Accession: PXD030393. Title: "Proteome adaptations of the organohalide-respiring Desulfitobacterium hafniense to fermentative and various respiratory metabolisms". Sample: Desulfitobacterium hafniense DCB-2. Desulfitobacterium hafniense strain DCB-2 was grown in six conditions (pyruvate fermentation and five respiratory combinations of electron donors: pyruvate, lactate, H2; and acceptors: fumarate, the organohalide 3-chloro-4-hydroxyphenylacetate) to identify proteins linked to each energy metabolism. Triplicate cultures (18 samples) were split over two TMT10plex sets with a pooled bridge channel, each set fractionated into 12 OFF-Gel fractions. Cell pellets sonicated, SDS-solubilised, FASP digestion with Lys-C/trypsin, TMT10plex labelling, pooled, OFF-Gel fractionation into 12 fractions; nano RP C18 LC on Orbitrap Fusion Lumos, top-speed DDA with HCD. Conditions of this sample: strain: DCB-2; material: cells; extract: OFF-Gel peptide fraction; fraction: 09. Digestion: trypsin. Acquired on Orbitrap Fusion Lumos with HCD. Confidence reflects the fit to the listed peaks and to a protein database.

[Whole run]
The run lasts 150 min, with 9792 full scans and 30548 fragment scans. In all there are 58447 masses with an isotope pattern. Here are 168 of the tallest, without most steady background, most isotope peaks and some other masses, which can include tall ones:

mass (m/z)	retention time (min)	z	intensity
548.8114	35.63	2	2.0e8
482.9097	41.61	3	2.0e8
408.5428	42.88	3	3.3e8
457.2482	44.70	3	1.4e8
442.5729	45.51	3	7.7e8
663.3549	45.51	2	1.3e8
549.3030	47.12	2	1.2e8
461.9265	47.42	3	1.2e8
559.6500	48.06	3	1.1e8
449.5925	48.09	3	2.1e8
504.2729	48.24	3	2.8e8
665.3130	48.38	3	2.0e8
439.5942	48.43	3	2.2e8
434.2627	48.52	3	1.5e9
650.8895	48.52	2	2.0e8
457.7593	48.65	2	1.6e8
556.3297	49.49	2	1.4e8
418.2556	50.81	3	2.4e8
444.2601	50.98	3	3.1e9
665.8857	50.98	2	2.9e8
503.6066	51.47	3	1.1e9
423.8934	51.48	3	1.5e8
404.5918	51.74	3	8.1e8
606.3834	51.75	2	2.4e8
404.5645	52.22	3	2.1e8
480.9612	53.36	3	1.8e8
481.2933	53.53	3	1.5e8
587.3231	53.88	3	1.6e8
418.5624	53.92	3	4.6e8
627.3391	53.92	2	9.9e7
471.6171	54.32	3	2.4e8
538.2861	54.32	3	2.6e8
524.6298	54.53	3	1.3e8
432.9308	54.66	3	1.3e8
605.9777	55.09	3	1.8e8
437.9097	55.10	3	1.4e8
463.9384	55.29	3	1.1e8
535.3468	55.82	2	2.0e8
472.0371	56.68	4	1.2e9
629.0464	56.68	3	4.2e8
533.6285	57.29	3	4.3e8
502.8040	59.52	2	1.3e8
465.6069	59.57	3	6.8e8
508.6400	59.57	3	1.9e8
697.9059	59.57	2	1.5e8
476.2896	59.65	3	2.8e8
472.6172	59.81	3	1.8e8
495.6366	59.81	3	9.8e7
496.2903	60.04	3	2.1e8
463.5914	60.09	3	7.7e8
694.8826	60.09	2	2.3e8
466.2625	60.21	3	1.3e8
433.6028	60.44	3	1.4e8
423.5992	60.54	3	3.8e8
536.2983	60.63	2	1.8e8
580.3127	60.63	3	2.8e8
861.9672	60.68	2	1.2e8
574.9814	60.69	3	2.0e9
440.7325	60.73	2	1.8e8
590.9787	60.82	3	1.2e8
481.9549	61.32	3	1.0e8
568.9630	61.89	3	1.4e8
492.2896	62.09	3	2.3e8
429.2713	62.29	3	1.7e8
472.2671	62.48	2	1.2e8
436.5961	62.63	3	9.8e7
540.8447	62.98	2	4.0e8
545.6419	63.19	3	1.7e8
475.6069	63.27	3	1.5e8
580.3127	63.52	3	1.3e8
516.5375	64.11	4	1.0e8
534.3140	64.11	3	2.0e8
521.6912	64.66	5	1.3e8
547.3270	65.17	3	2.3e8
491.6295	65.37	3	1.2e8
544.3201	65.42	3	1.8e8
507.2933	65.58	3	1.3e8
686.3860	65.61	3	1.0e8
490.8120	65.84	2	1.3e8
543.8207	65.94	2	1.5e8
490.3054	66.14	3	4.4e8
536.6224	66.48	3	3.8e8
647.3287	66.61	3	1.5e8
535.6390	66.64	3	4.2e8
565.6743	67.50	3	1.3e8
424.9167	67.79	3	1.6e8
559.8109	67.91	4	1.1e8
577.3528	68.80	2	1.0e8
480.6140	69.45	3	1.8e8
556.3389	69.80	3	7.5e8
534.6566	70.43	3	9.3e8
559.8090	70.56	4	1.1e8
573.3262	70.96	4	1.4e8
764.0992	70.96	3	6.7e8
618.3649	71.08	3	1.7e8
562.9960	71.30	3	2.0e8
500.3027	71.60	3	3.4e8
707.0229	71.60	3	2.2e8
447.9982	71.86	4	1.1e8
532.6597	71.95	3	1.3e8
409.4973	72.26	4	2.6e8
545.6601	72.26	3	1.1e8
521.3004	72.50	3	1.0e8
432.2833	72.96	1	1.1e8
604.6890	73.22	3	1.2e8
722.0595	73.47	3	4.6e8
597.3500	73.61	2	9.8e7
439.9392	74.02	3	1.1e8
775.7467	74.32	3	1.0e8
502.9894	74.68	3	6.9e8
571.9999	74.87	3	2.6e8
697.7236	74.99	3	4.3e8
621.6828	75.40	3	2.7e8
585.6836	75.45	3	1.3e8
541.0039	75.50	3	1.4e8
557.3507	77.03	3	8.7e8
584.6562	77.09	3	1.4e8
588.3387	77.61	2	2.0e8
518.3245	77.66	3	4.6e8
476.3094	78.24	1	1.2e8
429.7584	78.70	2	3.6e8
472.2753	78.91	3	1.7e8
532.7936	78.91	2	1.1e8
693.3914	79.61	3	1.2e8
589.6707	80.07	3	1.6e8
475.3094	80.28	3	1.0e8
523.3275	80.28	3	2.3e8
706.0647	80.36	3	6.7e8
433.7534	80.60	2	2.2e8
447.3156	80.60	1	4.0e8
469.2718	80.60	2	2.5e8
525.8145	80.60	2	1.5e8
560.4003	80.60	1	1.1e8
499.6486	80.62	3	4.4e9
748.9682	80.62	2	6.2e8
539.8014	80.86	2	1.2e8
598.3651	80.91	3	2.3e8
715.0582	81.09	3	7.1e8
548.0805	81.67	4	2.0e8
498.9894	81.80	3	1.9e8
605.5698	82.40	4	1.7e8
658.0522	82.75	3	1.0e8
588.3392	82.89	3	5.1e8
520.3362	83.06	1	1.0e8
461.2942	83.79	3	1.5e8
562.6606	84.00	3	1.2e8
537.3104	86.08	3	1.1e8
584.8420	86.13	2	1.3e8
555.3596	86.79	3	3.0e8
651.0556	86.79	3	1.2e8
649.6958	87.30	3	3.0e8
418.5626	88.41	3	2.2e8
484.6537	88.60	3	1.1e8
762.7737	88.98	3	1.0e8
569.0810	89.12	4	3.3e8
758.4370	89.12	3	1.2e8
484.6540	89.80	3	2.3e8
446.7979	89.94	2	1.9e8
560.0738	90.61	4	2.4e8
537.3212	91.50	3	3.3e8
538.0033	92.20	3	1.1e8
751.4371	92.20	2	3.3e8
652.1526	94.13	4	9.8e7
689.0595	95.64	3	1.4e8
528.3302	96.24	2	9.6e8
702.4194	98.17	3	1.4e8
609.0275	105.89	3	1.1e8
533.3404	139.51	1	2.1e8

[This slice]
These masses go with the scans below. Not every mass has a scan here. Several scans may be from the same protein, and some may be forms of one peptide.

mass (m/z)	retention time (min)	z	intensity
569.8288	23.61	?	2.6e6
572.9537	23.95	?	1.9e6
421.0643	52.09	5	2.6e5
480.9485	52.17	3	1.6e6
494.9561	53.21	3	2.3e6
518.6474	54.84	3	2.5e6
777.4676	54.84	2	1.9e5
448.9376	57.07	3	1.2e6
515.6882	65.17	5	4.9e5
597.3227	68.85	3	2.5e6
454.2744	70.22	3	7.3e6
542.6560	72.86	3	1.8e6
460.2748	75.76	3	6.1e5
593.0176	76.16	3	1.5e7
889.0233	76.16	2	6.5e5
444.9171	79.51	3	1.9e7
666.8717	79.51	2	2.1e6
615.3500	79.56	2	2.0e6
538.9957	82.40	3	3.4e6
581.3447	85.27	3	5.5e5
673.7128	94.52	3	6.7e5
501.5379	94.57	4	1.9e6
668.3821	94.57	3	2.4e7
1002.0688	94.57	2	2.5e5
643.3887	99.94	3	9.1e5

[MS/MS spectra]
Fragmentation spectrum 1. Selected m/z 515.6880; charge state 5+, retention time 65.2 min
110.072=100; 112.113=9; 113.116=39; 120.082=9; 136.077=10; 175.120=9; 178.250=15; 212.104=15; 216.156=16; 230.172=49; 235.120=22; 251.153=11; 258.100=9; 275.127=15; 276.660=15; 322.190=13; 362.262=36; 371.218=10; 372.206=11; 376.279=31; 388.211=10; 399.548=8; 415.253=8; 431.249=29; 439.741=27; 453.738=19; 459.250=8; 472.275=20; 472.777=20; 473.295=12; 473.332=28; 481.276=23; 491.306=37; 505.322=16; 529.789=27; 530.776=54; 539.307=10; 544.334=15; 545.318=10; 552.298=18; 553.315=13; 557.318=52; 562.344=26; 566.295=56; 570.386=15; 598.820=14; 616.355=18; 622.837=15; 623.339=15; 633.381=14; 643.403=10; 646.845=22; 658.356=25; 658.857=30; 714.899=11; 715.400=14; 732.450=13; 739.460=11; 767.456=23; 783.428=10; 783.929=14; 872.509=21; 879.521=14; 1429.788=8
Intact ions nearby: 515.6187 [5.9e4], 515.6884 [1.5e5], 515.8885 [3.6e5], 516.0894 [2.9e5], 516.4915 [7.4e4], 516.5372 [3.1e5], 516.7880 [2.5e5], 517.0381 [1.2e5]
Shortlist: {"[TMT6plex]-RDQNYPGAIAIHHPNVGEK[TMT6plex]": "75%"}
Ions assigned: imm. H (110.072) | imm. Y (136.077) | tag ion (230.172) | b2++ (251.153) | int AIH (322.190) | b4++ (372.206) | y1+ (376.279) | int IHH (388.211) | b5++ (453.738) | int AIHH (459.250) | y2+ (505.322) | b7++ (530.776) | y3-H2O+ (544.334) | y3-NH3+ (545.318) | y3+ (562.344) | b8++ (566.295) | b9++ (622.837) | b9++ M+1 (623.339) | y4-H2O+ (643.403) | b10++ (658.356) | b10++ M+1 (658.857) | b11++ (714.899) | b11++ M+1 (715.400) | b12++ (783.428) | b12++ M+1 (783.929) | y6+ (872.509)

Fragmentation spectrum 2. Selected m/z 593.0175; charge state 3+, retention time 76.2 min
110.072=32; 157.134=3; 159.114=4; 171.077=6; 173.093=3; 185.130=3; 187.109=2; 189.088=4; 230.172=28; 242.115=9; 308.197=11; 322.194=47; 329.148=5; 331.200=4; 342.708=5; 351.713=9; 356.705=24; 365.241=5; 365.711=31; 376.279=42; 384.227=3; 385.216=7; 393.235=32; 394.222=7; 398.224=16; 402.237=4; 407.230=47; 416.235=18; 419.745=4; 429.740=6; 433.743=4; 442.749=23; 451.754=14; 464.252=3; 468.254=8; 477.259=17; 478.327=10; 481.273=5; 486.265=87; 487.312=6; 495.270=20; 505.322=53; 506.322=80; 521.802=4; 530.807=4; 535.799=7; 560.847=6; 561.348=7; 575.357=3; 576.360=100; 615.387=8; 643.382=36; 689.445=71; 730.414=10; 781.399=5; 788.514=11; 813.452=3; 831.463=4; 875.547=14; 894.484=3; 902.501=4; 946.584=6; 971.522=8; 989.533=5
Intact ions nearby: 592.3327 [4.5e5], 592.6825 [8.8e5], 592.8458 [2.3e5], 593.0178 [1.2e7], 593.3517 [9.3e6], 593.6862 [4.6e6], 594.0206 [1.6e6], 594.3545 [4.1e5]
Shortlist: {"[TMT6plex]-YIHSTASVLAEK[TMT6plex]": "99%"}
Protein: Peptidase M42 family protein (Dhaf_2767, B8FX72)
Ions assigned: imm. H (110.072) | int LA-CO (157.134) | int SV-CO (159.114) | int ST-H2O (171.077) | int TA (173.093) | int LA (185.130) | int SV (187.109) | int ST (189.088) | tag ion (230.172) | b3++ (322.194) | b4-H2O++ (356.705) | a1+ (365.241) | b4++ (365.711) | y1+ (376.279) | b1+ (393.235) | b5-H2O++ (407.230) | b5++ (416.235) | b6-H2O++ (442.749) | b6++ (451.754) | a2+ (478.327) | b7-H2O++ (486.265) | y2-H2O+ (487.312) | b7++ (495.270) | y2+ (505.322) | b2+ (506.322) | b8-H2O++ (535.799) | y3+ (576.360) | a3+ (615.387) | b3+ (643.382) | y4+ (689.445) | b4+ (730.414) | y5+ (788.514) | b5-H2O+ (813.452) | b5+ (831.463) | y6+ (875.547) | b6+ (902.501) | y7+ (946.584) | b7-H2O+ (971.522) | b7+ (989.533)

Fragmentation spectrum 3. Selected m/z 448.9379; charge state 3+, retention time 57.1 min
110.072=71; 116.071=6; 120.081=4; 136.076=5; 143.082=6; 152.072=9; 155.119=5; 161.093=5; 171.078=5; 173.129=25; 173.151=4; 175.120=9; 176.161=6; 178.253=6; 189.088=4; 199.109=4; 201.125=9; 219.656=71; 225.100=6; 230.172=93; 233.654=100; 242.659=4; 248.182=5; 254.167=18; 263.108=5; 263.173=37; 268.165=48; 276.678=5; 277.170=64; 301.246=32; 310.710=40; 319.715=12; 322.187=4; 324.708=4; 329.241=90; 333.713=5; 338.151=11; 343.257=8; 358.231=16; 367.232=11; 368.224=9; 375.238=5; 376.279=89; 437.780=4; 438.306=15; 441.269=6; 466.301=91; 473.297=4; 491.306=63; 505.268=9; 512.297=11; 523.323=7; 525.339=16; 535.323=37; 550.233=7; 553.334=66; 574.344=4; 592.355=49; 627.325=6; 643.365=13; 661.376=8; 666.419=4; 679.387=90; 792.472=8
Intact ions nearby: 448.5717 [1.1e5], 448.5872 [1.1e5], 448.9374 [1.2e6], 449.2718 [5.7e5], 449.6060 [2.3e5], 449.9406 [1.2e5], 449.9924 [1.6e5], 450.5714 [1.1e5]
Shortlist: {"[TMT6plex]-VHSLSTDK[TMT6plex]": "99%"}
Protein: Peptidase M42 family protein (Dhaf_2767, B8FX72)
Ions assigned: imm. H (110.072) | int ST-CO (161.093) | int ST-H2O (171.078) | int SL-CO (173.129) | int ST (189.088) | int SL (201.125) | int HS (225.100) | tag ion (230.172) | b2++ (233.654) | b3-H2O++ (268.165) | b3++ (277.170) | a1+ (301.246) | b4-H2O++ (324.708) | b1+ (329.241) | b4++ (333.713) | b5-H2O++ (368.224) | y1+ (376.279) | a2+ (438.306) | b2+ (466.301) | y2-H2O+ (473.297) | y2+ (491.306) | a3+ (525.339) | b3-H2O+ (535.323) | b3+ (553.334) | y3-H2O+ (574.344) | y3+ (592.355) | y4-H2O+ (661.376) | b4+ (666.419) | y4+ (679.387) | y5+ (792.472)

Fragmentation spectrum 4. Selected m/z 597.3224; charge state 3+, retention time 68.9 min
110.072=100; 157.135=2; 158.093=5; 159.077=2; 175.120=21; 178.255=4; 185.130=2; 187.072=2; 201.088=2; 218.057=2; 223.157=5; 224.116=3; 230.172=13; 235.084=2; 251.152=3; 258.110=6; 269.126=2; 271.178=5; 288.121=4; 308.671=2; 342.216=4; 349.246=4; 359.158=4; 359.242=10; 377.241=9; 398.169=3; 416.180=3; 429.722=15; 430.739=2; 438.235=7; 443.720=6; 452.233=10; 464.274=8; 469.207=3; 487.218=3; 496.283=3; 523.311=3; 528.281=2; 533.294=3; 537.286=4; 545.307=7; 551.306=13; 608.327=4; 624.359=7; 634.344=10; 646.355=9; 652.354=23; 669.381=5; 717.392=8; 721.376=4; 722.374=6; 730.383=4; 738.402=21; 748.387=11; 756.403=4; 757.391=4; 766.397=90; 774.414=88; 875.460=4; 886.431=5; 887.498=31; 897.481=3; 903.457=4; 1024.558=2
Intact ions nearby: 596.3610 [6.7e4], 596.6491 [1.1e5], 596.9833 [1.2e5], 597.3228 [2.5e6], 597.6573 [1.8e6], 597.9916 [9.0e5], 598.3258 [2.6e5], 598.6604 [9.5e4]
Shortlist: {"[TMT6plex]-FSSTNHLGATGEALR": "99%"}
Protein: Flavocytochrome c (Dhaf_3768, B8FRM4)
Ions assigned: imm. H (110.072) | int AL-CO (157.135) | y1-NH3+ (158.093) | int TG (159.077) | y1+ (175.120) | int AL (185.130) | int GE (187.072) | int EA (201.088) | int HL-CO (223.157) | tag ion (230.172) | int HL (251.152) | int GEA (258.110) | y2-NH3+ (271.178) | int TGE (288.121) | y3-NH3+ (342.216) | a1+ (349.246) | int ATGE (359.158) | y3+ (359.242) | b1+ (377.241) | b6-NH3++ (443.720) | b6++ (452.233) | b2+ (464.274) | a3+ (523.311) | y5-NH3+ (528.281) | b3-H2O+ (533.294) | b8++ (537.286) | y5+ (545.307) | b3+ (551.306) | a4+ (624.359) | b4-H2O+ (634.344) | y6+ (646.355) | b4+ (652.354) | y7+ (717.392) | a5+ (738.402) | b5-H2O+ (748.387) | y8-H2O+ (756.403) | y8-NH3+ (757.391) | b5+ (766.397) | y8+ (774.414) | a6+ (875.460) | b6-NH3+ (886.431) | y9+ (887.498) | b6+ (903.457) | y10+ (1024.558)

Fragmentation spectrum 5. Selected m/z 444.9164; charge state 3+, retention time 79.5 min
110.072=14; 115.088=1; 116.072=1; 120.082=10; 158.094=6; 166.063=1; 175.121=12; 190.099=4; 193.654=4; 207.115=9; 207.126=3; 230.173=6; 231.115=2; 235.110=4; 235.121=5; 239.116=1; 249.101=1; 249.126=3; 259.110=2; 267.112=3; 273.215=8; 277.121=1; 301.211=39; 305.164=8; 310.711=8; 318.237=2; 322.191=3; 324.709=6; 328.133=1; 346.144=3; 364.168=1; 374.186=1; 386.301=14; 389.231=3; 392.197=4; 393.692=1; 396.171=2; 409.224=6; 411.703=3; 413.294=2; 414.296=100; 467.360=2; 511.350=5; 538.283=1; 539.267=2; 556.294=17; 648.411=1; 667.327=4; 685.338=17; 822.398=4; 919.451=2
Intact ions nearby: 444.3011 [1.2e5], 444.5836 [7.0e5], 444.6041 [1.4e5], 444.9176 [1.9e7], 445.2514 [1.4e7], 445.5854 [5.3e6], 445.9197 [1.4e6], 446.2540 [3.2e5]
Shortlist: {"[TMT6plex]-AIPHEFSFR": "99%"}
Protein: Peptidase M42 family protein (Dhaf_2767, B8FX72)
Ions assigned: imm. H (110.072) | imm. F (120.082) | y1-NH3+ (158.094) | y1+ (175.121) | int FS-CO (207.115) | int PH-CO (207.126) | tag ion (230.173) | int FS (235.110) | int PH (235.121) | int HE-CO (239.116) | int HE-H2O (249.101) | int EF-CO (249.126) | int EF-H2O (259.110) | int HE (267.112) | a1+ (273.215) | int EF (277.121) | b1+ (301.211) | y2-NH3+ (305.164) | y2+ (322.191) | b4++ (324.709) | int PHE (364.168) | a2+ (386.301) | b5++ (389.231) | y3-NH3+ (392.197) | y3+ (409.224) | y6++ (411.703) | b2+ (414.296) | b3+ (511.350) | y4-H2O+ (538.283) | y4-NH3+ (539.267) | y4+ (556.294) | b4+ (648.411) | y5-H2O+ (667.327) | y5+ (685.338) | y6+ (822.398) | y7+ (919.451)

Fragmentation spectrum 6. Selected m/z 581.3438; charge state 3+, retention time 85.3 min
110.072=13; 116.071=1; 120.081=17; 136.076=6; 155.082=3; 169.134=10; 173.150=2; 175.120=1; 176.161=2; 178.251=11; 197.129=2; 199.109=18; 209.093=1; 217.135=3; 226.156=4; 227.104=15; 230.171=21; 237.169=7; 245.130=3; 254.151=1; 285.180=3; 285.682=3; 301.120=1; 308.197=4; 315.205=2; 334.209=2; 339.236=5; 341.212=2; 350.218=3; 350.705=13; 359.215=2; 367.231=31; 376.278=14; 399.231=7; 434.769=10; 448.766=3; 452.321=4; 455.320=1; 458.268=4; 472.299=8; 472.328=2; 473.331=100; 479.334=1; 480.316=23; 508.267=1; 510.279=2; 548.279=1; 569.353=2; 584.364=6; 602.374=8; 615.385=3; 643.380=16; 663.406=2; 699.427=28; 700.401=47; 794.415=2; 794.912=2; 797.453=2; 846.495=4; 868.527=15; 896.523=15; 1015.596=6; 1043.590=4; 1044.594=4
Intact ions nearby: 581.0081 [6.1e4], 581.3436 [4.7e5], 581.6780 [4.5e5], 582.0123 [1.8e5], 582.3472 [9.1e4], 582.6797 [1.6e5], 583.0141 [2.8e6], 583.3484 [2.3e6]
Shortlist: {"[TMT6plex]-HLYGPVFPEPK[TMT6plex]": "99%"}
Protein: Tryptophan--tRNA ligase (Dhaf_3426, B8FPL2)
Ions assigned: imm. H (110.072) | imm. F (120.081) | imm. Y (136.076) | int GP (155.082) | int PV-CO (169.134) | int PV (197.129) | int PE-CO (199.109) | int PE-H2O (209.093) | int FP-CO (217.135) | int PE (227.104) | tag ion (230.171) | y2++ (237.169) | int FP (245.130) | int GPV (254.151) | a1+ (339.236) | y4-H2O++ (341.212) | y4++ (350.218) | b4++ (350.705) | b1+ (367.231) | y1+ (376.278) | b5++ (399.231) | b6++ (448.766) | a2+ (452.321) | y2-H2O+ (455.320) | y2+ (473.331) | b2+ (480.316) | y3-H2O+ (584.364) | y3+ (602.374) | a3+ (615.385) | b3+ (643.380) | y4+ (699.427) | b4+ (700.401) | b5+ (797.453) | y5+ (846.495) | a6+ (868.527) | b6+ (896.523) | a7+ (1015.596) | b7+ (1043.590) | b7+ M+1 (1044.594)

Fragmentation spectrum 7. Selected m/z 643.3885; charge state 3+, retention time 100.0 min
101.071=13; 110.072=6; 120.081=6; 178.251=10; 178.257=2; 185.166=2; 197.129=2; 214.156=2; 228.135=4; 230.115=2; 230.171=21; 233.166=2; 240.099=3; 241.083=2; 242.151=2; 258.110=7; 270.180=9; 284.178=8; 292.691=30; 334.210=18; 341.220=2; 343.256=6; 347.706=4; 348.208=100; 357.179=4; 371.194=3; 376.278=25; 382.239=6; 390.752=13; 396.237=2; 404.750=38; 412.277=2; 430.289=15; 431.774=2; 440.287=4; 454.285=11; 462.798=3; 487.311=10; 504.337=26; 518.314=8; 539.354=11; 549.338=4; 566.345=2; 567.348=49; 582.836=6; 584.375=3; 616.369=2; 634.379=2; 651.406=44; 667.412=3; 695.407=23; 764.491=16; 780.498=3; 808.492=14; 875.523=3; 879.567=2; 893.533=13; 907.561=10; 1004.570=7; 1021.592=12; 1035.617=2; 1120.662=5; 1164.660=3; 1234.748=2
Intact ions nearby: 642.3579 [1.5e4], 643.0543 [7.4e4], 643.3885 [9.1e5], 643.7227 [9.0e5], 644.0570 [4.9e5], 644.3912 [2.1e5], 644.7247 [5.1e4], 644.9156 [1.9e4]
Shortlist: {"[TMT6plex]-LSHQLVQEIFQK[TMT6plex]": "99%"}
Protein: Hydrogenase expression/formation protein HypE (Dhaf_3633, B8FQW3)
Ions assigned: imm. Q (101.071) | imm. H (110.072) | imm. F (120.081) | int QL-CO (214.156) | int VQ (228.135) | int QE-CO (230.115) | tag ion (230.171) | int QE-H2O (240.099) | int QL (242.151) | int QE (258.110) | b3++ (284.178) | int QLV (341.220) | b1+ (343.256) | b4++ (348.208) | int VQE (357.179) | int QEI (371.194) | y1+ (376.278) | b5-NH3++ (396.237) | b5++ (404.750) | b2-H2O+ (412.277) | b2+ (430.289) | b6++ (454.285) | y2-NH3+ (487.311) | y2+ (504.337) | b7++ (518.314) | a3+ (539.354) | b3-H2O+ (549.338) | b3+ (567.348) | b8++ (582.836) | y3-NH3+ (634.379) | y3+ (651.406) | a4+ (667.412) | b4+ (695.407) | y4+ (764.491) | a5+ (780.498) | b5+ (808.492) | y5-H2O+ (875.523) | a6+ (879.567) | y5+ (893.533) | b6+ (907.561) | y6-NH3+ (1004.570) | y6+ (1021.592) | b7+ (1035.617) | y7+ (1120.662) | b8+ (1164.660)

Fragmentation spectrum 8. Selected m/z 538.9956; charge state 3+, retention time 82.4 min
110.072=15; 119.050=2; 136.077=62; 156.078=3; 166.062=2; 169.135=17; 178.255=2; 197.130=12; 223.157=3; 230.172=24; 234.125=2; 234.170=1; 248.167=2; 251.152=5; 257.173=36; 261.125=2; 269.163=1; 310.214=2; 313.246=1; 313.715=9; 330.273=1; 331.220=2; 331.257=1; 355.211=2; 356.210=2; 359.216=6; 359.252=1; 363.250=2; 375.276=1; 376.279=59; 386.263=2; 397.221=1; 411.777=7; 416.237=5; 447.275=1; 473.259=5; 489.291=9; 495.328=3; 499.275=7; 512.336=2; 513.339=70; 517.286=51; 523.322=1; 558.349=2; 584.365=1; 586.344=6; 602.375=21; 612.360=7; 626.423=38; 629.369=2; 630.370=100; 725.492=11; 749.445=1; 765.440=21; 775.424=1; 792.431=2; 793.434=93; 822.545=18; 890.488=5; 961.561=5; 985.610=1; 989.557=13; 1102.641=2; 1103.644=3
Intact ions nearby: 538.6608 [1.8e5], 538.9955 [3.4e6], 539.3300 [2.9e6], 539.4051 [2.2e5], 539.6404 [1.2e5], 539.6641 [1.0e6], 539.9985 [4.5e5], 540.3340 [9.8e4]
Shortlist: {"[TMT6plex]-EGTLYPVLHK[TMT6plex]": "99%"}
Protein: Transcriptional regulator, PadR-like family (Dhaf_3375, B8G2P3)
Ions assigned: imm. H (110.072) | imm. Y (136.077) | int PV-CO (169.135) | int PV (197.130) | int LH-CO (223.157) | tag ion (230.172) | int LH (251.152) | y2++ (257.173) | int YP (261.125) | int PVL (310.214) | y3++ (313.715) | a1+ (331.220) | b1+ (359.216) | y1-NH3+ (359.252) | y4++ (363.250) | y1+ (376.279) | y5++ (411.777) | b2+ (416.237) | int PVLH (447.275) | a3+ (489.291) | y2-H2O+ (495.328) | b3-H2O+ (499.275) | y2+ (513.339) | b3+ (517.286) | a4+ (602.375) | b4-H2O+ (612.360) | y3+ (626.423) | b4+ (630.370) | y4+ (725.492) | a5+ (765.440) | b5-H2O+ (775.424) | b5+ (793.434) | y5+ (822.545) | b6+ (890.488) | a7+ (961.561) | y6+ (985.610) | b7+ (989.557) | b8+ (1102.641) | b8+ M+1 (1103.644)

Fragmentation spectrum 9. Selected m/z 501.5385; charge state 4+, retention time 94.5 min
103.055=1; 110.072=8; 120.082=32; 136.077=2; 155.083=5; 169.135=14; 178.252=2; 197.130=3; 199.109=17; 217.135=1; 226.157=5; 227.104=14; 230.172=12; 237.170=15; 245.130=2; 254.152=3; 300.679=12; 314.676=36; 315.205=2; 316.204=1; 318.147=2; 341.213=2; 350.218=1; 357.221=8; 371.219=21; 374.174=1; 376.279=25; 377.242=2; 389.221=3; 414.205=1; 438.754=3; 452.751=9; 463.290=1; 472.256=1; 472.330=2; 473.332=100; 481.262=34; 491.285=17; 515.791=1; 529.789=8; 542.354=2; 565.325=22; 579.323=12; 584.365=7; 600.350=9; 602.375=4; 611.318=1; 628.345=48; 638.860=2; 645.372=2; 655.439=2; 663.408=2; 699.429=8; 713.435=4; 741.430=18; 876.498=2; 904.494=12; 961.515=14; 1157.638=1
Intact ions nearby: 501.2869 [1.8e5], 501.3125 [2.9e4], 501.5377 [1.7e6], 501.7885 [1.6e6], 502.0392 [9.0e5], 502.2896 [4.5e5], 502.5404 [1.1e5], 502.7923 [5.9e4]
Relative to scan 6, the neutral mass is about 261.12 Da heavier. Shared peaks include that scan's y1+, y2+, y2++, y3+, y4+ and y4++. Shifted by that mass, divided by the ion's charge: scan 6's b1+ to 628.345 (b3+ here), b2+ to 741.430 (b4+ here), b3+ to 904.494 (b5+ here), b4+ to 961.515 (b6+ here), b4++ to 481.262 (b6++ here).
Shortlist: {"[TMT6plex]-FNHLYGPVFPEPK[TMT6plex]": "99%"}
Protein: Tryptophan--tRNA ligase (Dhaf_3426, B8FPL2)
Ions assigned: imm. H (110.072) | imm. F (120.082) | imm. Y (136.077) | int GP (155.083) | int PV-CO (169.135) | int PV (197.130) | int PE-CO (199.109) | int FP-CO (217.135) | int PE (227.104) | tag ion (230.172) | y2++ (237.170) | int FP (245.130) | int GPV (254.152) | b3++ (314.676) | int YGP (318.147) | y4-H2O++ (341.213) | y4++ (350.218) | b4++ (371.219) | int FPE (374.174) | y1+ (376.279) | b1+ (377.242) | b5++ (452.751) | a2+ (463.290) | b6-H2O++ (472.256) | y2+ (473.332) | b6++ (481.262) | b2+ (491.285) | b7++ (529.789) | b8++ (579.323) | y3-H2O+ (584.365) | a3+ (600.350) | y3+ (602.375) | b3-NH3+ (611.318) | b3+ (628.345) | y4+ (699.429) | a4+ (713.435) | b4+ (741.430) | a5+ (876.498) | b5+ (904.494) | b6+ (961.515) | b8+ (1157.638)

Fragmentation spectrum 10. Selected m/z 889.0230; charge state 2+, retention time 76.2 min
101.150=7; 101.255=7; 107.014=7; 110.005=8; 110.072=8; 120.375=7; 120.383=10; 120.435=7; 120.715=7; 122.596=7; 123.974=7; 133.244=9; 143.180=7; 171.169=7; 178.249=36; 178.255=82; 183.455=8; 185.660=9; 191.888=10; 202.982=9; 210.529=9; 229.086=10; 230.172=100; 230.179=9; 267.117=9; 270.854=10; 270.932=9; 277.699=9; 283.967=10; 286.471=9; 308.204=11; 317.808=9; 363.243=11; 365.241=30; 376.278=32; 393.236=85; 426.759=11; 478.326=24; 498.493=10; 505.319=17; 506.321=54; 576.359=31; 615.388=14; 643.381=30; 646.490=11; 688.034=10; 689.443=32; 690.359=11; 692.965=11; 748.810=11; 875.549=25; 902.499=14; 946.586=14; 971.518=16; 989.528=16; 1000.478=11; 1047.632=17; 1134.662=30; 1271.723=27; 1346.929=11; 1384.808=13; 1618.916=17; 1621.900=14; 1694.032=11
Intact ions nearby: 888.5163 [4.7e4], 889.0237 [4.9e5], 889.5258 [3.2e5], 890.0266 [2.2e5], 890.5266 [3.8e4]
Same neutral mass as scan 2, at another charge and at about the same time. Recurring here: that scan's b6+, b7+, y1+, y2+, y3+, y4+, y6+ and y7+.
Shortlist: {"[TMT6plex]-YIHSTASVLAEK[TMT6plex]": "99%"}
Protein: Peptidase M42 family protein (Dhaf_2767, B8FX72)
Ions assigned: imm. H (110.072) | tag ion (230.172) | a1+ (365.241) | y1+ (376.278) | b1+ (393.236) | a2+ (478.326) | y2+ (505.319) | b2+ (506.321) | y3+ (576.359) | a3+ (615.388) | b3+ (643.381) | y4+ (689.443) | y6+ (875.549) | b6+ (902.499) | y7+ (946.586) | b7-H2O+ (971.518) | b7+ (989.528) | y8+ (1047.632) | y9+ (1134.662) | y10+ (1271.723) | y11+ (1384.808)

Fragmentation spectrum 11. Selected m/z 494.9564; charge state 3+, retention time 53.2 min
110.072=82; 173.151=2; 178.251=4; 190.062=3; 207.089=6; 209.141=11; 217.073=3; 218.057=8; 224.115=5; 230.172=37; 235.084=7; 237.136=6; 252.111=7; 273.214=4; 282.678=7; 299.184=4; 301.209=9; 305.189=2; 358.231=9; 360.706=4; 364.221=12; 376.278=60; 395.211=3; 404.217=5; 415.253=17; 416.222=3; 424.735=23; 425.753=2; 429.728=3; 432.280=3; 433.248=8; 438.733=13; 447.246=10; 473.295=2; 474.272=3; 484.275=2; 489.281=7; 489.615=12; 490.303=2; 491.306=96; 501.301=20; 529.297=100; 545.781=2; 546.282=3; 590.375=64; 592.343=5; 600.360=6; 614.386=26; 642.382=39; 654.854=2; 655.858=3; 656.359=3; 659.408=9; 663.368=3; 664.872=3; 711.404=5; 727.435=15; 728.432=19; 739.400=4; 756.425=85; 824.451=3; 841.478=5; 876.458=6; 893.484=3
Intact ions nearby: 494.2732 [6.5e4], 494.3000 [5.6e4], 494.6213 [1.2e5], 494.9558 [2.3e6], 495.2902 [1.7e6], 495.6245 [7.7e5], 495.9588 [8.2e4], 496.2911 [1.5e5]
Shortlist: {"[TMT6plex]-AGGNINHVDK[TMT6plex]": "99%"}
Protein: Flavocytochrome c (Dhaf_3768, B8FRM4)
Ions assigned: imm. H (110.072) | int HV-CO (209.141) | int NH-CO (224.115) | tag ion (230.172) | int HV (237.136) | int NH (252.111) | a1+ (273.214) | b1+ (301.209) | b2+ (358.231) | y4++ (364.221) | y1+ (376.278) | b3+ (415.253) | b7-NH3++ (438.733) | b7++ (447.246) | y2-H2O+ (473.295) | precursor-NH3+++ (489.281) | precursor-NH3+++ M+1 (489.615) | y2+ (491.306) | a4+ (501.301) | b4+ (529.297) | b9-NH3++ (545.781) | y3+ (590.375) | a5+ (614.386) | b5+ (642.382) | y4+ (727.435) | a6+ (728.432) | b6-NH3+ (739.400) | b6+ (756.425) | y5-NH3+ (824.451) | y5+ (841.478) | b7-NH3+ (876.458) | b7+ (893.484)

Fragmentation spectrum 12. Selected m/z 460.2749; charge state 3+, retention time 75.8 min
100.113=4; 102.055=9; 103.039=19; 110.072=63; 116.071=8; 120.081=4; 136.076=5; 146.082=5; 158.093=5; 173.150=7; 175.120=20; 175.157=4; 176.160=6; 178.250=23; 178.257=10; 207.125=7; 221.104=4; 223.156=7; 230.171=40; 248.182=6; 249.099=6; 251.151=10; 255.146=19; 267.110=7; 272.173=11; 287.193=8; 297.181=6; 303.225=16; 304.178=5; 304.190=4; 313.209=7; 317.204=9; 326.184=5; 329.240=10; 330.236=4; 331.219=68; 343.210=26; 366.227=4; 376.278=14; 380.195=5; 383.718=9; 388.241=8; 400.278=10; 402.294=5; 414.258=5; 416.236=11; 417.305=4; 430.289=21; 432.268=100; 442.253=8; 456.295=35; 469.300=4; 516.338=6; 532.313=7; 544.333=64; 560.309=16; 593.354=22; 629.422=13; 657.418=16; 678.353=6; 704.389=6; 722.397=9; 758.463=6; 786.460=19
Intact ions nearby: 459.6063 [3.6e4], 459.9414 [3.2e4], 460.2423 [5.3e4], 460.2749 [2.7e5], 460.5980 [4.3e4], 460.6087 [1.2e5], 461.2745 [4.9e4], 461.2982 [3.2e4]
Shortlist: {"[TMT6plex]-SLNIEHLAPR": "99%"}
Protein: ABC transporter related (Dhaf_0027, B8FXZ1)
Ions assigned: imm. E (102.055) | imm. H (110.072) | y1-NH3+ (158.093) | y1+ (175.120) | int HL-CO (223.156) | tag ion (230.171) | int EH-H2O (249.099) | int HL (251.151) | y2-NH3+ (255.146) | int EH (267.110) | y2+ (272.173) | y5++ (297.181) | b1+ (317.204) | y3-NH3+ (326.184) | y3+ (343.210) | int IEH (380.195) | a2+ (402.294) | b2+ (430.289) | y4+ (456.295) | a3+ (516.338) | b3+ (544.333) | y5+ (593.354) | a4+ (629.422) | b4+ (657.418) | y6-H2O+ (704.389) | y6+ (722.397) | a5+ (758.463) | b5+ (786.460)

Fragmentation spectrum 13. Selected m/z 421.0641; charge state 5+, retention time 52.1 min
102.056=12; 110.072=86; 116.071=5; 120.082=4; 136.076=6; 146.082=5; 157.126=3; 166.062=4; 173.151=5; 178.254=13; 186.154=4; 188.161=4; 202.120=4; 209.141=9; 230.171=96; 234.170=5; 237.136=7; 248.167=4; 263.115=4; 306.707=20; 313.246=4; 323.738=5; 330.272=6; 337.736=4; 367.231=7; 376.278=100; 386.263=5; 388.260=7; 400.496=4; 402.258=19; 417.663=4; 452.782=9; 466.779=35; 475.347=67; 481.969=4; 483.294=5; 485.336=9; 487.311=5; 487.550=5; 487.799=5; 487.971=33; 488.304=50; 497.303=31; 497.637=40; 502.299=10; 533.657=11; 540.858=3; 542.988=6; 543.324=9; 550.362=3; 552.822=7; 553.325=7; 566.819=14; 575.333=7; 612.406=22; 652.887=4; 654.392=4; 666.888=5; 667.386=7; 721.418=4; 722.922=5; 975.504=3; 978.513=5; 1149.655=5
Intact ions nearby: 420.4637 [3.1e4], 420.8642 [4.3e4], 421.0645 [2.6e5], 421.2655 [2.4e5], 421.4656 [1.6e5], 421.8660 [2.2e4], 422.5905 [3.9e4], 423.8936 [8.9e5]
Shortlist: {"[TMT6plex]-SK[TMT6plex]EEAEK[TMT6plex]HVK[TMT6plex]": "99%"}
Protein: Peptidase M42 family protein (Dhaf_2767, B8FX72)
Ions assigned: imm. E (102.056) | imm. H (110.072) | int HV-CO (209.141) | tag ion (230.171) | int HV (237.136) | y3++ (306.707) | b2++ (337.736) | y1+ (376.278) | b3++ (402.258) | precursor-NH3^5 (417.663) | b4++ (466.779) | y2+ (475.347) | y4++ (485.336) | int K[TMT6plex]E (487.311) | b7+++ (497.303) | b7+++ M+1 (497.637) | b5++ (502.299) | y5-H2O++ (540.858) | b8+++ (542.988) | b8+++ M+1 (543.324) | b6++ (566.819) | y3+ (612.406)

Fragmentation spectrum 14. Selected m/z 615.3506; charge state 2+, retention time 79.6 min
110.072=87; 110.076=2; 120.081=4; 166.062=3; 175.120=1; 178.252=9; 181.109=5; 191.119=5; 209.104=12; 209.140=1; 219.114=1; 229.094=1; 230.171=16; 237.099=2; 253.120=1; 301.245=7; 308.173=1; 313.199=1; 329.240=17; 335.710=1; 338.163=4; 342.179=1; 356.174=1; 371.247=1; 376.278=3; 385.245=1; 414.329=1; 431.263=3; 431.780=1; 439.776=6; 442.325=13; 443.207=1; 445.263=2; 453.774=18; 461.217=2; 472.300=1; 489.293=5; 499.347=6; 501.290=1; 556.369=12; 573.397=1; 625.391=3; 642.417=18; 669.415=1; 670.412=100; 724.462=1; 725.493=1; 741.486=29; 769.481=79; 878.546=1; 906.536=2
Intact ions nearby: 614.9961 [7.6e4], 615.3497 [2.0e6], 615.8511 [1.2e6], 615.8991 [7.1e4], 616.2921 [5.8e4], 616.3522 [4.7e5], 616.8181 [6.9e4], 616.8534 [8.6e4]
Shortlist: {"[TMT6plex]-VIGGNVHAFS": "99%"}
Protein: Transcriptional regulator, PadR-like family (Dhaf_3375, B8G2P3)
Ions assigned: imm. H (110.072) | imm. F (120.081) | int HA-CO (181.109) | int AF-CO (191.119) | int HA (209.104) | int AF (219.114) | int GGN (229.094) | tag ion (230.171) | y2+ (253.120) | a1+ (301.245) | int VHA (308.173) | b1+ (329.240) | int IGGN (342.179) | int HAF (356.174) | a2+ (414.329) | b2+ (442.325) | y4-H2O+ (443.207) | b7-NH3++ (445.263) | b7++ (453.774) | y4+ (461.217) | b8++ (489.293) | b3+ (499.347) | b4+ (556.369) | a5+ (642.417) | b5+ (670.412) | a6+ (741.486) | b6+ (769.481) | a7+ (878.546) | b7+ (906.536)

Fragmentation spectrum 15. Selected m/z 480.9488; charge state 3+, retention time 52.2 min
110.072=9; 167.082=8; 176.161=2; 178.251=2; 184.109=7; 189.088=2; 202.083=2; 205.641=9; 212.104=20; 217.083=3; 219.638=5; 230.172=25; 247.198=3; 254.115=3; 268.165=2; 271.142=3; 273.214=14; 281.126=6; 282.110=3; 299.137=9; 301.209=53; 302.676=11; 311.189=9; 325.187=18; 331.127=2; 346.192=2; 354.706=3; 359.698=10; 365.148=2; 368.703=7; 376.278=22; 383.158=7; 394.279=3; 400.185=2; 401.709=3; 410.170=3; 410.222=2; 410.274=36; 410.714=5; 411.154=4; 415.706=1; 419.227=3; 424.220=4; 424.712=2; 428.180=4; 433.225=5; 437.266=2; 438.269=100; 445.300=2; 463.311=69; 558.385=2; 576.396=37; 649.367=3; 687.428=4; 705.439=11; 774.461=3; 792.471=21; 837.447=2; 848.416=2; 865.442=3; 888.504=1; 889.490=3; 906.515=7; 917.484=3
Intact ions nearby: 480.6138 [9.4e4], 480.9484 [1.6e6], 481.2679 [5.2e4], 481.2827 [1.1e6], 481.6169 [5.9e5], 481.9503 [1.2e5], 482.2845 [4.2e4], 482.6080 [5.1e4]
Shortlist: {"[TMT6plex]-AHPNSELSK[TMT6plex]": "99%"}
Protein: Transposase IS200-family protein (Dhaf_2011, B8FRD3)
Ions assigned: imm. H (110.072) | int PN-CO (184.109) | int SE-CO (189.088) | int NS (202.083) | int PN (212.104) | int SE (217.083) | b2++ (219.638) | tag ion (230.172) | b3++ (268.165) | a1+ (273.214) | int PNS-H2O (281.126) | int PNS (299.137) | b1+ (301.209) | b4++ (325.187) | int NSE (331.127) | b5-H2O++ (359.698) | b5++ (368.703) | y1+ (376.278) | a2+ (410.274) | b6-H2O++ (424.220) | b6-NH3++ (424.712) | int PNSE (428.180) | b6++ (433.225) | b2+ (438.269) | y2-H2O+ (445.300) | y2+ (463.311) | y3-H2O+ (558.385) | y3+ (576.396) | b4+ (649.367) | y4-H2O+ (687.428) | y4+ (705.439) | y5-H2O+ (774.461) | y5+ (792.471) | a6+ (837.447) | b6-NH3+ (848.416) | b6+ (865.442) | y6-H2O+ (888.504) | y6-NH3+ (889.490) | y6+ (906.515)

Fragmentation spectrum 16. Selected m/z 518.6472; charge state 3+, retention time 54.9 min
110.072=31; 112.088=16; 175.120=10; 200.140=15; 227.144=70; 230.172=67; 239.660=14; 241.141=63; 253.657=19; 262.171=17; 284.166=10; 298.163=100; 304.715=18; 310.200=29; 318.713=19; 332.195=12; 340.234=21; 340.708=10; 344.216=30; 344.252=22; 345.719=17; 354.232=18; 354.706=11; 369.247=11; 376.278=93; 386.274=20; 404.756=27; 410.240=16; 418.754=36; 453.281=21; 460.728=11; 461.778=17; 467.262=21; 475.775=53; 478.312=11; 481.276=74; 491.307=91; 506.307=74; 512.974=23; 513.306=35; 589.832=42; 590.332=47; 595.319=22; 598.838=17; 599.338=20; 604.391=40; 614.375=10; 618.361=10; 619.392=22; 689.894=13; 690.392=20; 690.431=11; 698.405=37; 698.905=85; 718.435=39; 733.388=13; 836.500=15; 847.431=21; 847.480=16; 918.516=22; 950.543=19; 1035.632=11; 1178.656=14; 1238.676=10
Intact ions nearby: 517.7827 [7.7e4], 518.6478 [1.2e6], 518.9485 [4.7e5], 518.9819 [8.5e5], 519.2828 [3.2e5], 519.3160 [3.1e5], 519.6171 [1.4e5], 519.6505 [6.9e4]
Shortlist: {"[TMT6plex]-RHLAENLDK[TMT6plex]": "99%"}
Protein: Tryptophan--tRNA ligase (Dhaf_3426, B8FPL2)
Ions assigned: imm. H (110.072) | imm. R-NH3 (112.088) | tag ion (230.172) | b2-NH3++ (253.657) | b2++ (262.171) | b3-NH3++ (310.200) | b3++ (318.713) | b4-NH3++ (345.719) | b4++ (354.232) | y1+ (376.278) | b1+ (386.274) | b5-NH3++ (410.240) | b5++ (418.754) | b6-NH3++ (467.262) | b6++ (475.775) | y2+ (491.307) | b2-NH3+ (506.307) | precursor-NH3+++ (512.974) | precursor-NH3+++ M+1 (513.306) | b8++ (589.832) | b8++ M+1 (590.332) | y3+ (604.391) | b3-NH3+ (619.392) | b4-NH3+ (690.431) | y4+ (718.435) | b5+ (836.500) | y5+ (847.480) | y6+ (918.516) | b6+ (950.543) | b8+ (1178.656)

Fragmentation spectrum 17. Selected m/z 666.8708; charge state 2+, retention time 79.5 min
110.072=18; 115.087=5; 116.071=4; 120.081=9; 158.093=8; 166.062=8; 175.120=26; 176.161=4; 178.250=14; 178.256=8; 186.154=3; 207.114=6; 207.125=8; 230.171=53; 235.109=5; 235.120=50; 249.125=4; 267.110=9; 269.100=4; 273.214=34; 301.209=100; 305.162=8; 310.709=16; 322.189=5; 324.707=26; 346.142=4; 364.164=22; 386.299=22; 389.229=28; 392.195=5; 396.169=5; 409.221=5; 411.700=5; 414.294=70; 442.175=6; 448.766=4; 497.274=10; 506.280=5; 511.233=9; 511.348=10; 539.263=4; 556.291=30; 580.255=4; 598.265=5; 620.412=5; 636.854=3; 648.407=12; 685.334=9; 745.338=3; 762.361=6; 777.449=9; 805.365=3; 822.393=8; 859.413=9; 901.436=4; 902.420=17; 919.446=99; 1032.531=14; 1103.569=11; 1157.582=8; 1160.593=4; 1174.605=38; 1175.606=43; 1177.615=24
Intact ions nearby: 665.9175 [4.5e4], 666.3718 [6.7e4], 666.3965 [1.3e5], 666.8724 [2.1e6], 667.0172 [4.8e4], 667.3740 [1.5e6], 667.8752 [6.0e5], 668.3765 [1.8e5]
Same neutral mass as scan 5, in a different charge state and at about the same time. The peaks in common include that scan's y1+, y2+, y3+, y4+, y5+, y6+, y6++ and y7+.
Shortlist: {"[TMT6plex]-AIPHEFSFR": "99%"}
Protein: Peptidase M42 family protein (Dhaf_2767, B8FX72)
Ions assigned: imm. H (110.072) | imm. F (120.081) | y1-NH3+ (158.093) | y1+ (175.120) | int FS-CO (207.114) | int PH-CO (207.125) | tag ion (230.171) | int FS (235.109) | int PH (235.120) | int HE (267.110) | a1+ (273.214) | b1+ (301.209) | y2-NH3+ (305.162) | y2+ (322.189) | b4++ (324.707) | int PHE (364.164) | a2+ (386.299) | b5++ (389.229) | y3-NH3+ (392.195) | y3+ (409.221) | y6++ (411.700) | b2+ (414.294) | b7-H2O++ (497.274) | b7++ (506.280) | int PHEF (511.233) | b3+ (511.348) | y4-NH3+ (539.263) | y4+ (556.291) | int PHEFS (598.265) | a4+ (620.412) | b4+ (648.407) | y5+ (685.334) | int PHEFSF (745.338) | b5+ (777.449) | y6-NH3+ (805.365) | y6+ (822.393) | y7-H2O+ (901.436) | y7-NH3+ (902.420) | y7+ (919.446) | y8+ (1032.531)

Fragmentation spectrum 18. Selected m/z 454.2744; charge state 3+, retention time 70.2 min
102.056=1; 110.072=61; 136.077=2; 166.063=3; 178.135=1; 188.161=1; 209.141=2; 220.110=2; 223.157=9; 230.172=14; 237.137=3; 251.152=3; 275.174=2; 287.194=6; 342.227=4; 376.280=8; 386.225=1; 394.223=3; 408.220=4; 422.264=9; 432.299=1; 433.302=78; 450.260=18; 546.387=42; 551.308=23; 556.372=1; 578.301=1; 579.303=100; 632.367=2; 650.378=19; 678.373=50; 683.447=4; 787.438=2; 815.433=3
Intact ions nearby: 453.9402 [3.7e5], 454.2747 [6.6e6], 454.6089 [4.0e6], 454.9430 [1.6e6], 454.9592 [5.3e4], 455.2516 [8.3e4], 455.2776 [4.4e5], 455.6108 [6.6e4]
Shortlist: {"[TMT6plex]-GYEVHIGK[TMT6plex]": "99%"}
Protein: ATPase (Dhaf_4450, B8FVQ3)
Ions assigned: imm. E (102.056) | imm. H (110.072) | imm. Y (136.077) | int VH-CO (209.141) | int HI-CO (223.157) | tag ion (230.172) | int VH (237.137) | int HI (251.152) | b1+ (287.194) | y4++ (342.227) | y1+ (376.280) | b5++ (408.220) | a2+ (422.264) | y2+ (433.302) | b2+ (450.260) | y3+ (546.387) | a3+ (551.308) | b3+ (579.303) | a4+ (650.378) | b4+ (678.373) | y4+ (683.447) | a5+ (787.438) | b5+ (815.433)

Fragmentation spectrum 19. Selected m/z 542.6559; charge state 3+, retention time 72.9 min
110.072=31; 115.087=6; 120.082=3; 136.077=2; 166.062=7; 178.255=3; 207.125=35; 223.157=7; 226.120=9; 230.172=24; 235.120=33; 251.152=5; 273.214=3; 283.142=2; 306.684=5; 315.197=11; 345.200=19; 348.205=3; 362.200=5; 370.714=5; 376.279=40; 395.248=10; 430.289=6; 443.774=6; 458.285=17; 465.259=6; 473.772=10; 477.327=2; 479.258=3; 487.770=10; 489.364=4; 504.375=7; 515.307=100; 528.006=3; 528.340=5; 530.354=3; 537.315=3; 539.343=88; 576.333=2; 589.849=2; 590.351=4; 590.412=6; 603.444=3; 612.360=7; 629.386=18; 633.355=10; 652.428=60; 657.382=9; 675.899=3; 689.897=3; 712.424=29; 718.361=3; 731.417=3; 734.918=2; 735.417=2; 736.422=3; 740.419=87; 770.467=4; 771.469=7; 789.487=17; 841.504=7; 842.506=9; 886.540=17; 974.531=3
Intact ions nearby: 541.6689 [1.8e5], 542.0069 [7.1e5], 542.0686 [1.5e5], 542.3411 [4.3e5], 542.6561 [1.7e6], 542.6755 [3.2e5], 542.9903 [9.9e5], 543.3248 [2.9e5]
Shortlist: {"[TMT6plex]-DLGPQPHIYK[TMT6plex]": "99%"}
Protein: Amino acid permease-associated region (Dhaf_2592, B8FVB0)
Ions assigned: imm. H (110.072) | imm. Y (136.077) | int PH-CO (207.125) | int HI-CO (223.157) | int PQ (226.120) | tag ion (230.172) | int PH (235.120) | int HI (251.152) | int GPQ (283.142) | b1+ (345.200) | int PHI (348.205) | y1+ (376.279) | y4++ (395.248) | a2+ (430.289) | y5++ (443.774) | b2+ (458.285) | b7-NH3++ (479.258) | b7++ (487.770) | b3+ (515.307) | y2+ (539.343) | y8-NH3++ (576.333) | b4+ (612.360) | y3+ (652.428) | a5+ (712.424) | b5+ (740.419) | y4+ (789.487) | y5+ (886.540) | b7+ (974.531)

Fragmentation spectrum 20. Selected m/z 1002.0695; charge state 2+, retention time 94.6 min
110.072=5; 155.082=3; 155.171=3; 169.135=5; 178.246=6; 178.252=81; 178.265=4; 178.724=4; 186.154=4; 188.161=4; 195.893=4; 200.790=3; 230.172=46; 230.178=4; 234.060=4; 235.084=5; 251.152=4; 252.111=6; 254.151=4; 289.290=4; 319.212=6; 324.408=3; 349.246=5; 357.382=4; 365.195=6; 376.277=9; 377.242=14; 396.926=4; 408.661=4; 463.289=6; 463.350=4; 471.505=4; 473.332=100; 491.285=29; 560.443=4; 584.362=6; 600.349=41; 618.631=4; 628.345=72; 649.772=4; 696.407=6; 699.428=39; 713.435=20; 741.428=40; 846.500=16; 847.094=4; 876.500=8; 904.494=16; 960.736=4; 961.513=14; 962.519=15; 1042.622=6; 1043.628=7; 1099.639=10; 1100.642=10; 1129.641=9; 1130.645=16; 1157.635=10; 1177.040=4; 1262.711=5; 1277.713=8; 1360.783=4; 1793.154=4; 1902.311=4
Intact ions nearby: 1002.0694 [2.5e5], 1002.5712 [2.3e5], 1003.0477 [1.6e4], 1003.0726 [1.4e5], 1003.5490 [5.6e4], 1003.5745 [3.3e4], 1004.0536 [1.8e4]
Same neutral mass as scan 9, in a different charge state and at about the same time. Shared peaks include scan 9's b3+, b4+, b5+, b6+, b8+, y1+, y2+ and y4+.
Shortlist: {"[TMT6plex]-FNHLYGPVFPEPK[TMT6plex]": "99%"}
Protein: Tryptophan--tRNA ligase (Dhaf_3426, B8FPL2)
Ions assigned: imm. H (110.072) | int GP (155.082) | tag ion (230.172) | int HL (251.152) | int NH (252.111) | int GPV (254.151) | a1+ (349.246) | int NHL (365.195) | y1+ (376.277) | b1+ (377.242) | a2+ (463.289) | y2+ (473.332) | b2+ (491.285) | y3-H2O+ (584.362) | a3+ (600.349) | b3+ (628.345) | y4+ (699.428) | a4+ (713.435) | b4+ (741.428) | y5+ (846.500) | a5+ (876.500) | b5+ (904.494) | b6+ (961.513) | b6+ M+1 (962.519) | y7+ (1042.622) | y7+ M+1 (1043.628) | y8+ (1099.639) | y8+ M+1 (1100.642) | a8+ (1129.641) | b8+ (1157.635) | y9+ (1262.711)

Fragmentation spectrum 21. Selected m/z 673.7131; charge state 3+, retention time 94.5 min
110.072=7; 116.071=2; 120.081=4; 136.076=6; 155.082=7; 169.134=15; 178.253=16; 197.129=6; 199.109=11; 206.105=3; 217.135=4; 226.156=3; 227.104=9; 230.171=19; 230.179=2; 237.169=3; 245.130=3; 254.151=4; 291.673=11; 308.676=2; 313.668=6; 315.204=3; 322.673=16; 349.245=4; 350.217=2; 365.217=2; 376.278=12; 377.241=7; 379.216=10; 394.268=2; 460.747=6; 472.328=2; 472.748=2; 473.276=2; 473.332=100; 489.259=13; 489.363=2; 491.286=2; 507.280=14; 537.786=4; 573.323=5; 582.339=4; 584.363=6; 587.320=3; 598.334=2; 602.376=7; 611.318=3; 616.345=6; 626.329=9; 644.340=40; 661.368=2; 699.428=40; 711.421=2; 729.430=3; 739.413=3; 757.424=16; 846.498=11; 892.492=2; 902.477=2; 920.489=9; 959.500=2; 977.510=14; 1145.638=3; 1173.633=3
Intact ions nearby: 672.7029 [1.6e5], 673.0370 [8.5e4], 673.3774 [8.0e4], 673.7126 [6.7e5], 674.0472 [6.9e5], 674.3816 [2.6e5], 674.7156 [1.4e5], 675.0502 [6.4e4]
Compared with scan 9, the neutral mass is about 15.99 Da heavier. Recurring here: scan 9's b1+, b2+, y1+, y2+, y2++, y3+, y4+ and y4++. Shifted by that mass, divided by the ion's charge: scan 9's b3+ to 644.340, b3++ to 322.673, b4+ to 757.424, b4++ to 379.216, b5+ to 920.489.
Shortlist: {"[TMT6plex]-FNH[Oxidation]LYGPVFPEPK[TMT6plex]": "70%"}
Protein: Tryptophan--tRNA ligase (Dhaf_3426, B8FPL2), if the peptide is right
Ions assigned: imm. H (110.072) | imm. F (120.081) | imm. Y (136.076) | int GP (155.082) | int PV-CO (169.134) | int PV (197.129) | int PE-CO (199.109) | int FP-CO (217.135) | int PE (227.104) | tag ion (230.171) | y2++ (237.169) | int FP (245.130) | int GPV (254.151) | b3-H2O++ (313.668) | b3++ (322.673) | a1+ (349.245) | y4++ (350.217) | y1+ (376.278) | b1+ (377.241) | b4++ (379.216) | b5++ (460.747) | b2-H2O+ (473.276) | y2+ (473.332) | b6++ (489.259) | b2+ (491.286) | b7++ (537.786) | y3-H2O+ (584.363) | b8++ (587.320) | y3+ (602.376) | a3+ (616.345) | b3-H2O+ (626.329) | b3+ (644.340) | y4+ (699.428) | a4+ (729.430) | b4-H2O+ (739.413) | b4+ (757.424) | y5+ (846.498) | a5+ (892.492) | b5-H2O+ (902.477) | b5+ (920.489) | b6-H2O+ (959.500) | b6+ (977.510) | a8+ (1145.638) | b8+ (1173.633)

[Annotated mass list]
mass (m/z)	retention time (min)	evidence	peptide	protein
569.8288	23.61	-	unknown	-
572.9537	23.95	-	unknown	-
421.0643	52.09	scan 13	[TMT6plex]-SK[TMT6plex]EEAEK[TMT6plex]HVK[TMT6plex]	Peptidase M42 family protein (B8FX72)
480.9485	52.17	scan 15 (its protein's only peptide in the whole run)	[TMT6plex]-AHPNSELSK[TMT6plex]	Transposase IS200-family protein (B8FRD3) (rests on one peptide)
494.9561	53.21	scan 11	[TMT6plex]-AGGNINHVDK[TMT6plex]	Flavocytochrome c (B8FRM4)
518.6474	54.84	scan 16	[TMT6plex]-RHLAENLDK[TMT6plex]	Tryptophan--tRNA ligase (B8FPL2)
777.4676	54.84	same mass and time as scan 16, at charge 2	[TMT6plex]-RHLAENLDK[TMT6plex]	Tryptophan--tRNA ligase (B8FPL2)
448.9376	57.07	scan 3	[TMT6plex]-VHSLSTDK[TMT6plex]	Peptidase M42 family protein (B8FX72)
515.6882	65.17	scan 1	[TMT6plex]-RDQNYPGAIAIHHPNVGEK[TMT6plex] (uncertain)	-
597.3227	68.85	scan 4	[TMT6plex]-FSSTNHLGATGEALR	Flavocytochrome c (B8FRM4)
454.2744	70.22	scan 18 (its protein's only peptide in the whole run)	[TMT6plex]-GYEVHIGK[TMT6plex]	ATPase (B8FVQ3) (rests on one peptide)
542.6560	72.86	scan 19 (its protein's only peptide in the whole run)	[TMT6plex]-DLGPQPHIYK[TMT6plex]	Amino acid permease-associated region (B8FVB0) (rests on one peptide)
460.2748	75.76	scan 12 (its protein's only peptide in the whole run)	[TMT6plex]-SLNIEHLAPR	ABC transporter related (B8FXZ1) (rests on one peptide)
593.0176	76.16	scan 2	[TMT6plex]-YIHSTASVLAEK[TMT6plex]	Peptidase M42 family protein (B8FX72)
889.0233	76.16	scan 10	[TMT6plex]-YIHSTASVLAEK[TMT6plex]	Peptidase M42 family protein (B8FX72)
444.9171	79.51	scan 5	[TMT6plex]-AIPHEFSFR	Peptidase M42 family protein (B8FX72)
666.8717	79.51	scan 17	[TMT6plex]-AIPHEFSFR	Peptidase M42 family protein (B8FX72)
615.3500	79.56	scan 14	[TMT6plex]-VIGGNVHAFS	Transcriptional regulator, PadR-like family (B8G2P3)
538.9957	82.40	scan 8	[TMT6plex]-EGTLYPVLHK[TMT6plex]	Transcriptional regulator, PadR-like family (B8G2P3)
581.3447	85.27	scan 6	[TMT6plex]-HLYGPVFPEPK[TMT6plex]	Tryptophan--tRNA ligase (B8FPL2)
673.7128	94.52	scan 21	[TMT6plex]-FNH[Oxidation]LYGPVFPEPK[TMT6plex] (uncertain)	Tryptophan--tRNA ligase (B8FPL2), if the peptide is right
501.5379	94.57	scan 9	[TMT6plex]-FNHLYGPVFPEPK[TMT6plex]	Tryptophan--tRNA ligase (B8FPL2)
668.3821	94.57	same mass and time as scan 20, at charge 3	[TMT6plex]-FNHLYGPVFPEPK[TMT6plex]	Tryptophan--tRNA ligase (B8FPL2)
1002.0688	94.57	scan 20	[TMT6plex]-FNHLYGPVFPEPK[TMT6plex]	Tryptophan--tRNA ligase (B8FPL2)
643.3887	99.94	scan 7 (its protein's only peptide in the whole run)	[TMT6plex]-LSHQLVQEIFQK[TMT6plex]	Hydrogenase expression/formation protein HypE (B8FQW3) (rests on one peptide)

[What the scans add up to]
- Scans 2, 3, 5, 10, 13 and 17: 4 peptides of Peptidase M42 family protein (Dhaf_2767, B8FX72). These scans cover residues 31-38, 134-143, 305-316 and 331-339 of its 339 residues.
- Scans 4 and 11: 2 peptides of Flavocytochrome c (Dhaf_3768, B8FRM4). These scans cover residues 125-134 and 268-282 of its 515 residues.
- Scans 6, 9, 16 and 20: 3 peptides of Tryptophan--tRNA ligase (Dhaf_3426, B8FPL2). These scans cover residues 168-180 and 271-279 of its 326 residues. Scan 21 may belong here too.
- Scans 8 and 14: 2 peptides of Transcriptional regulator, PadR-like family (Dhaf_3375, B8G2P3). These scans cover residues 46-55 and 105-114 of its 114 residues.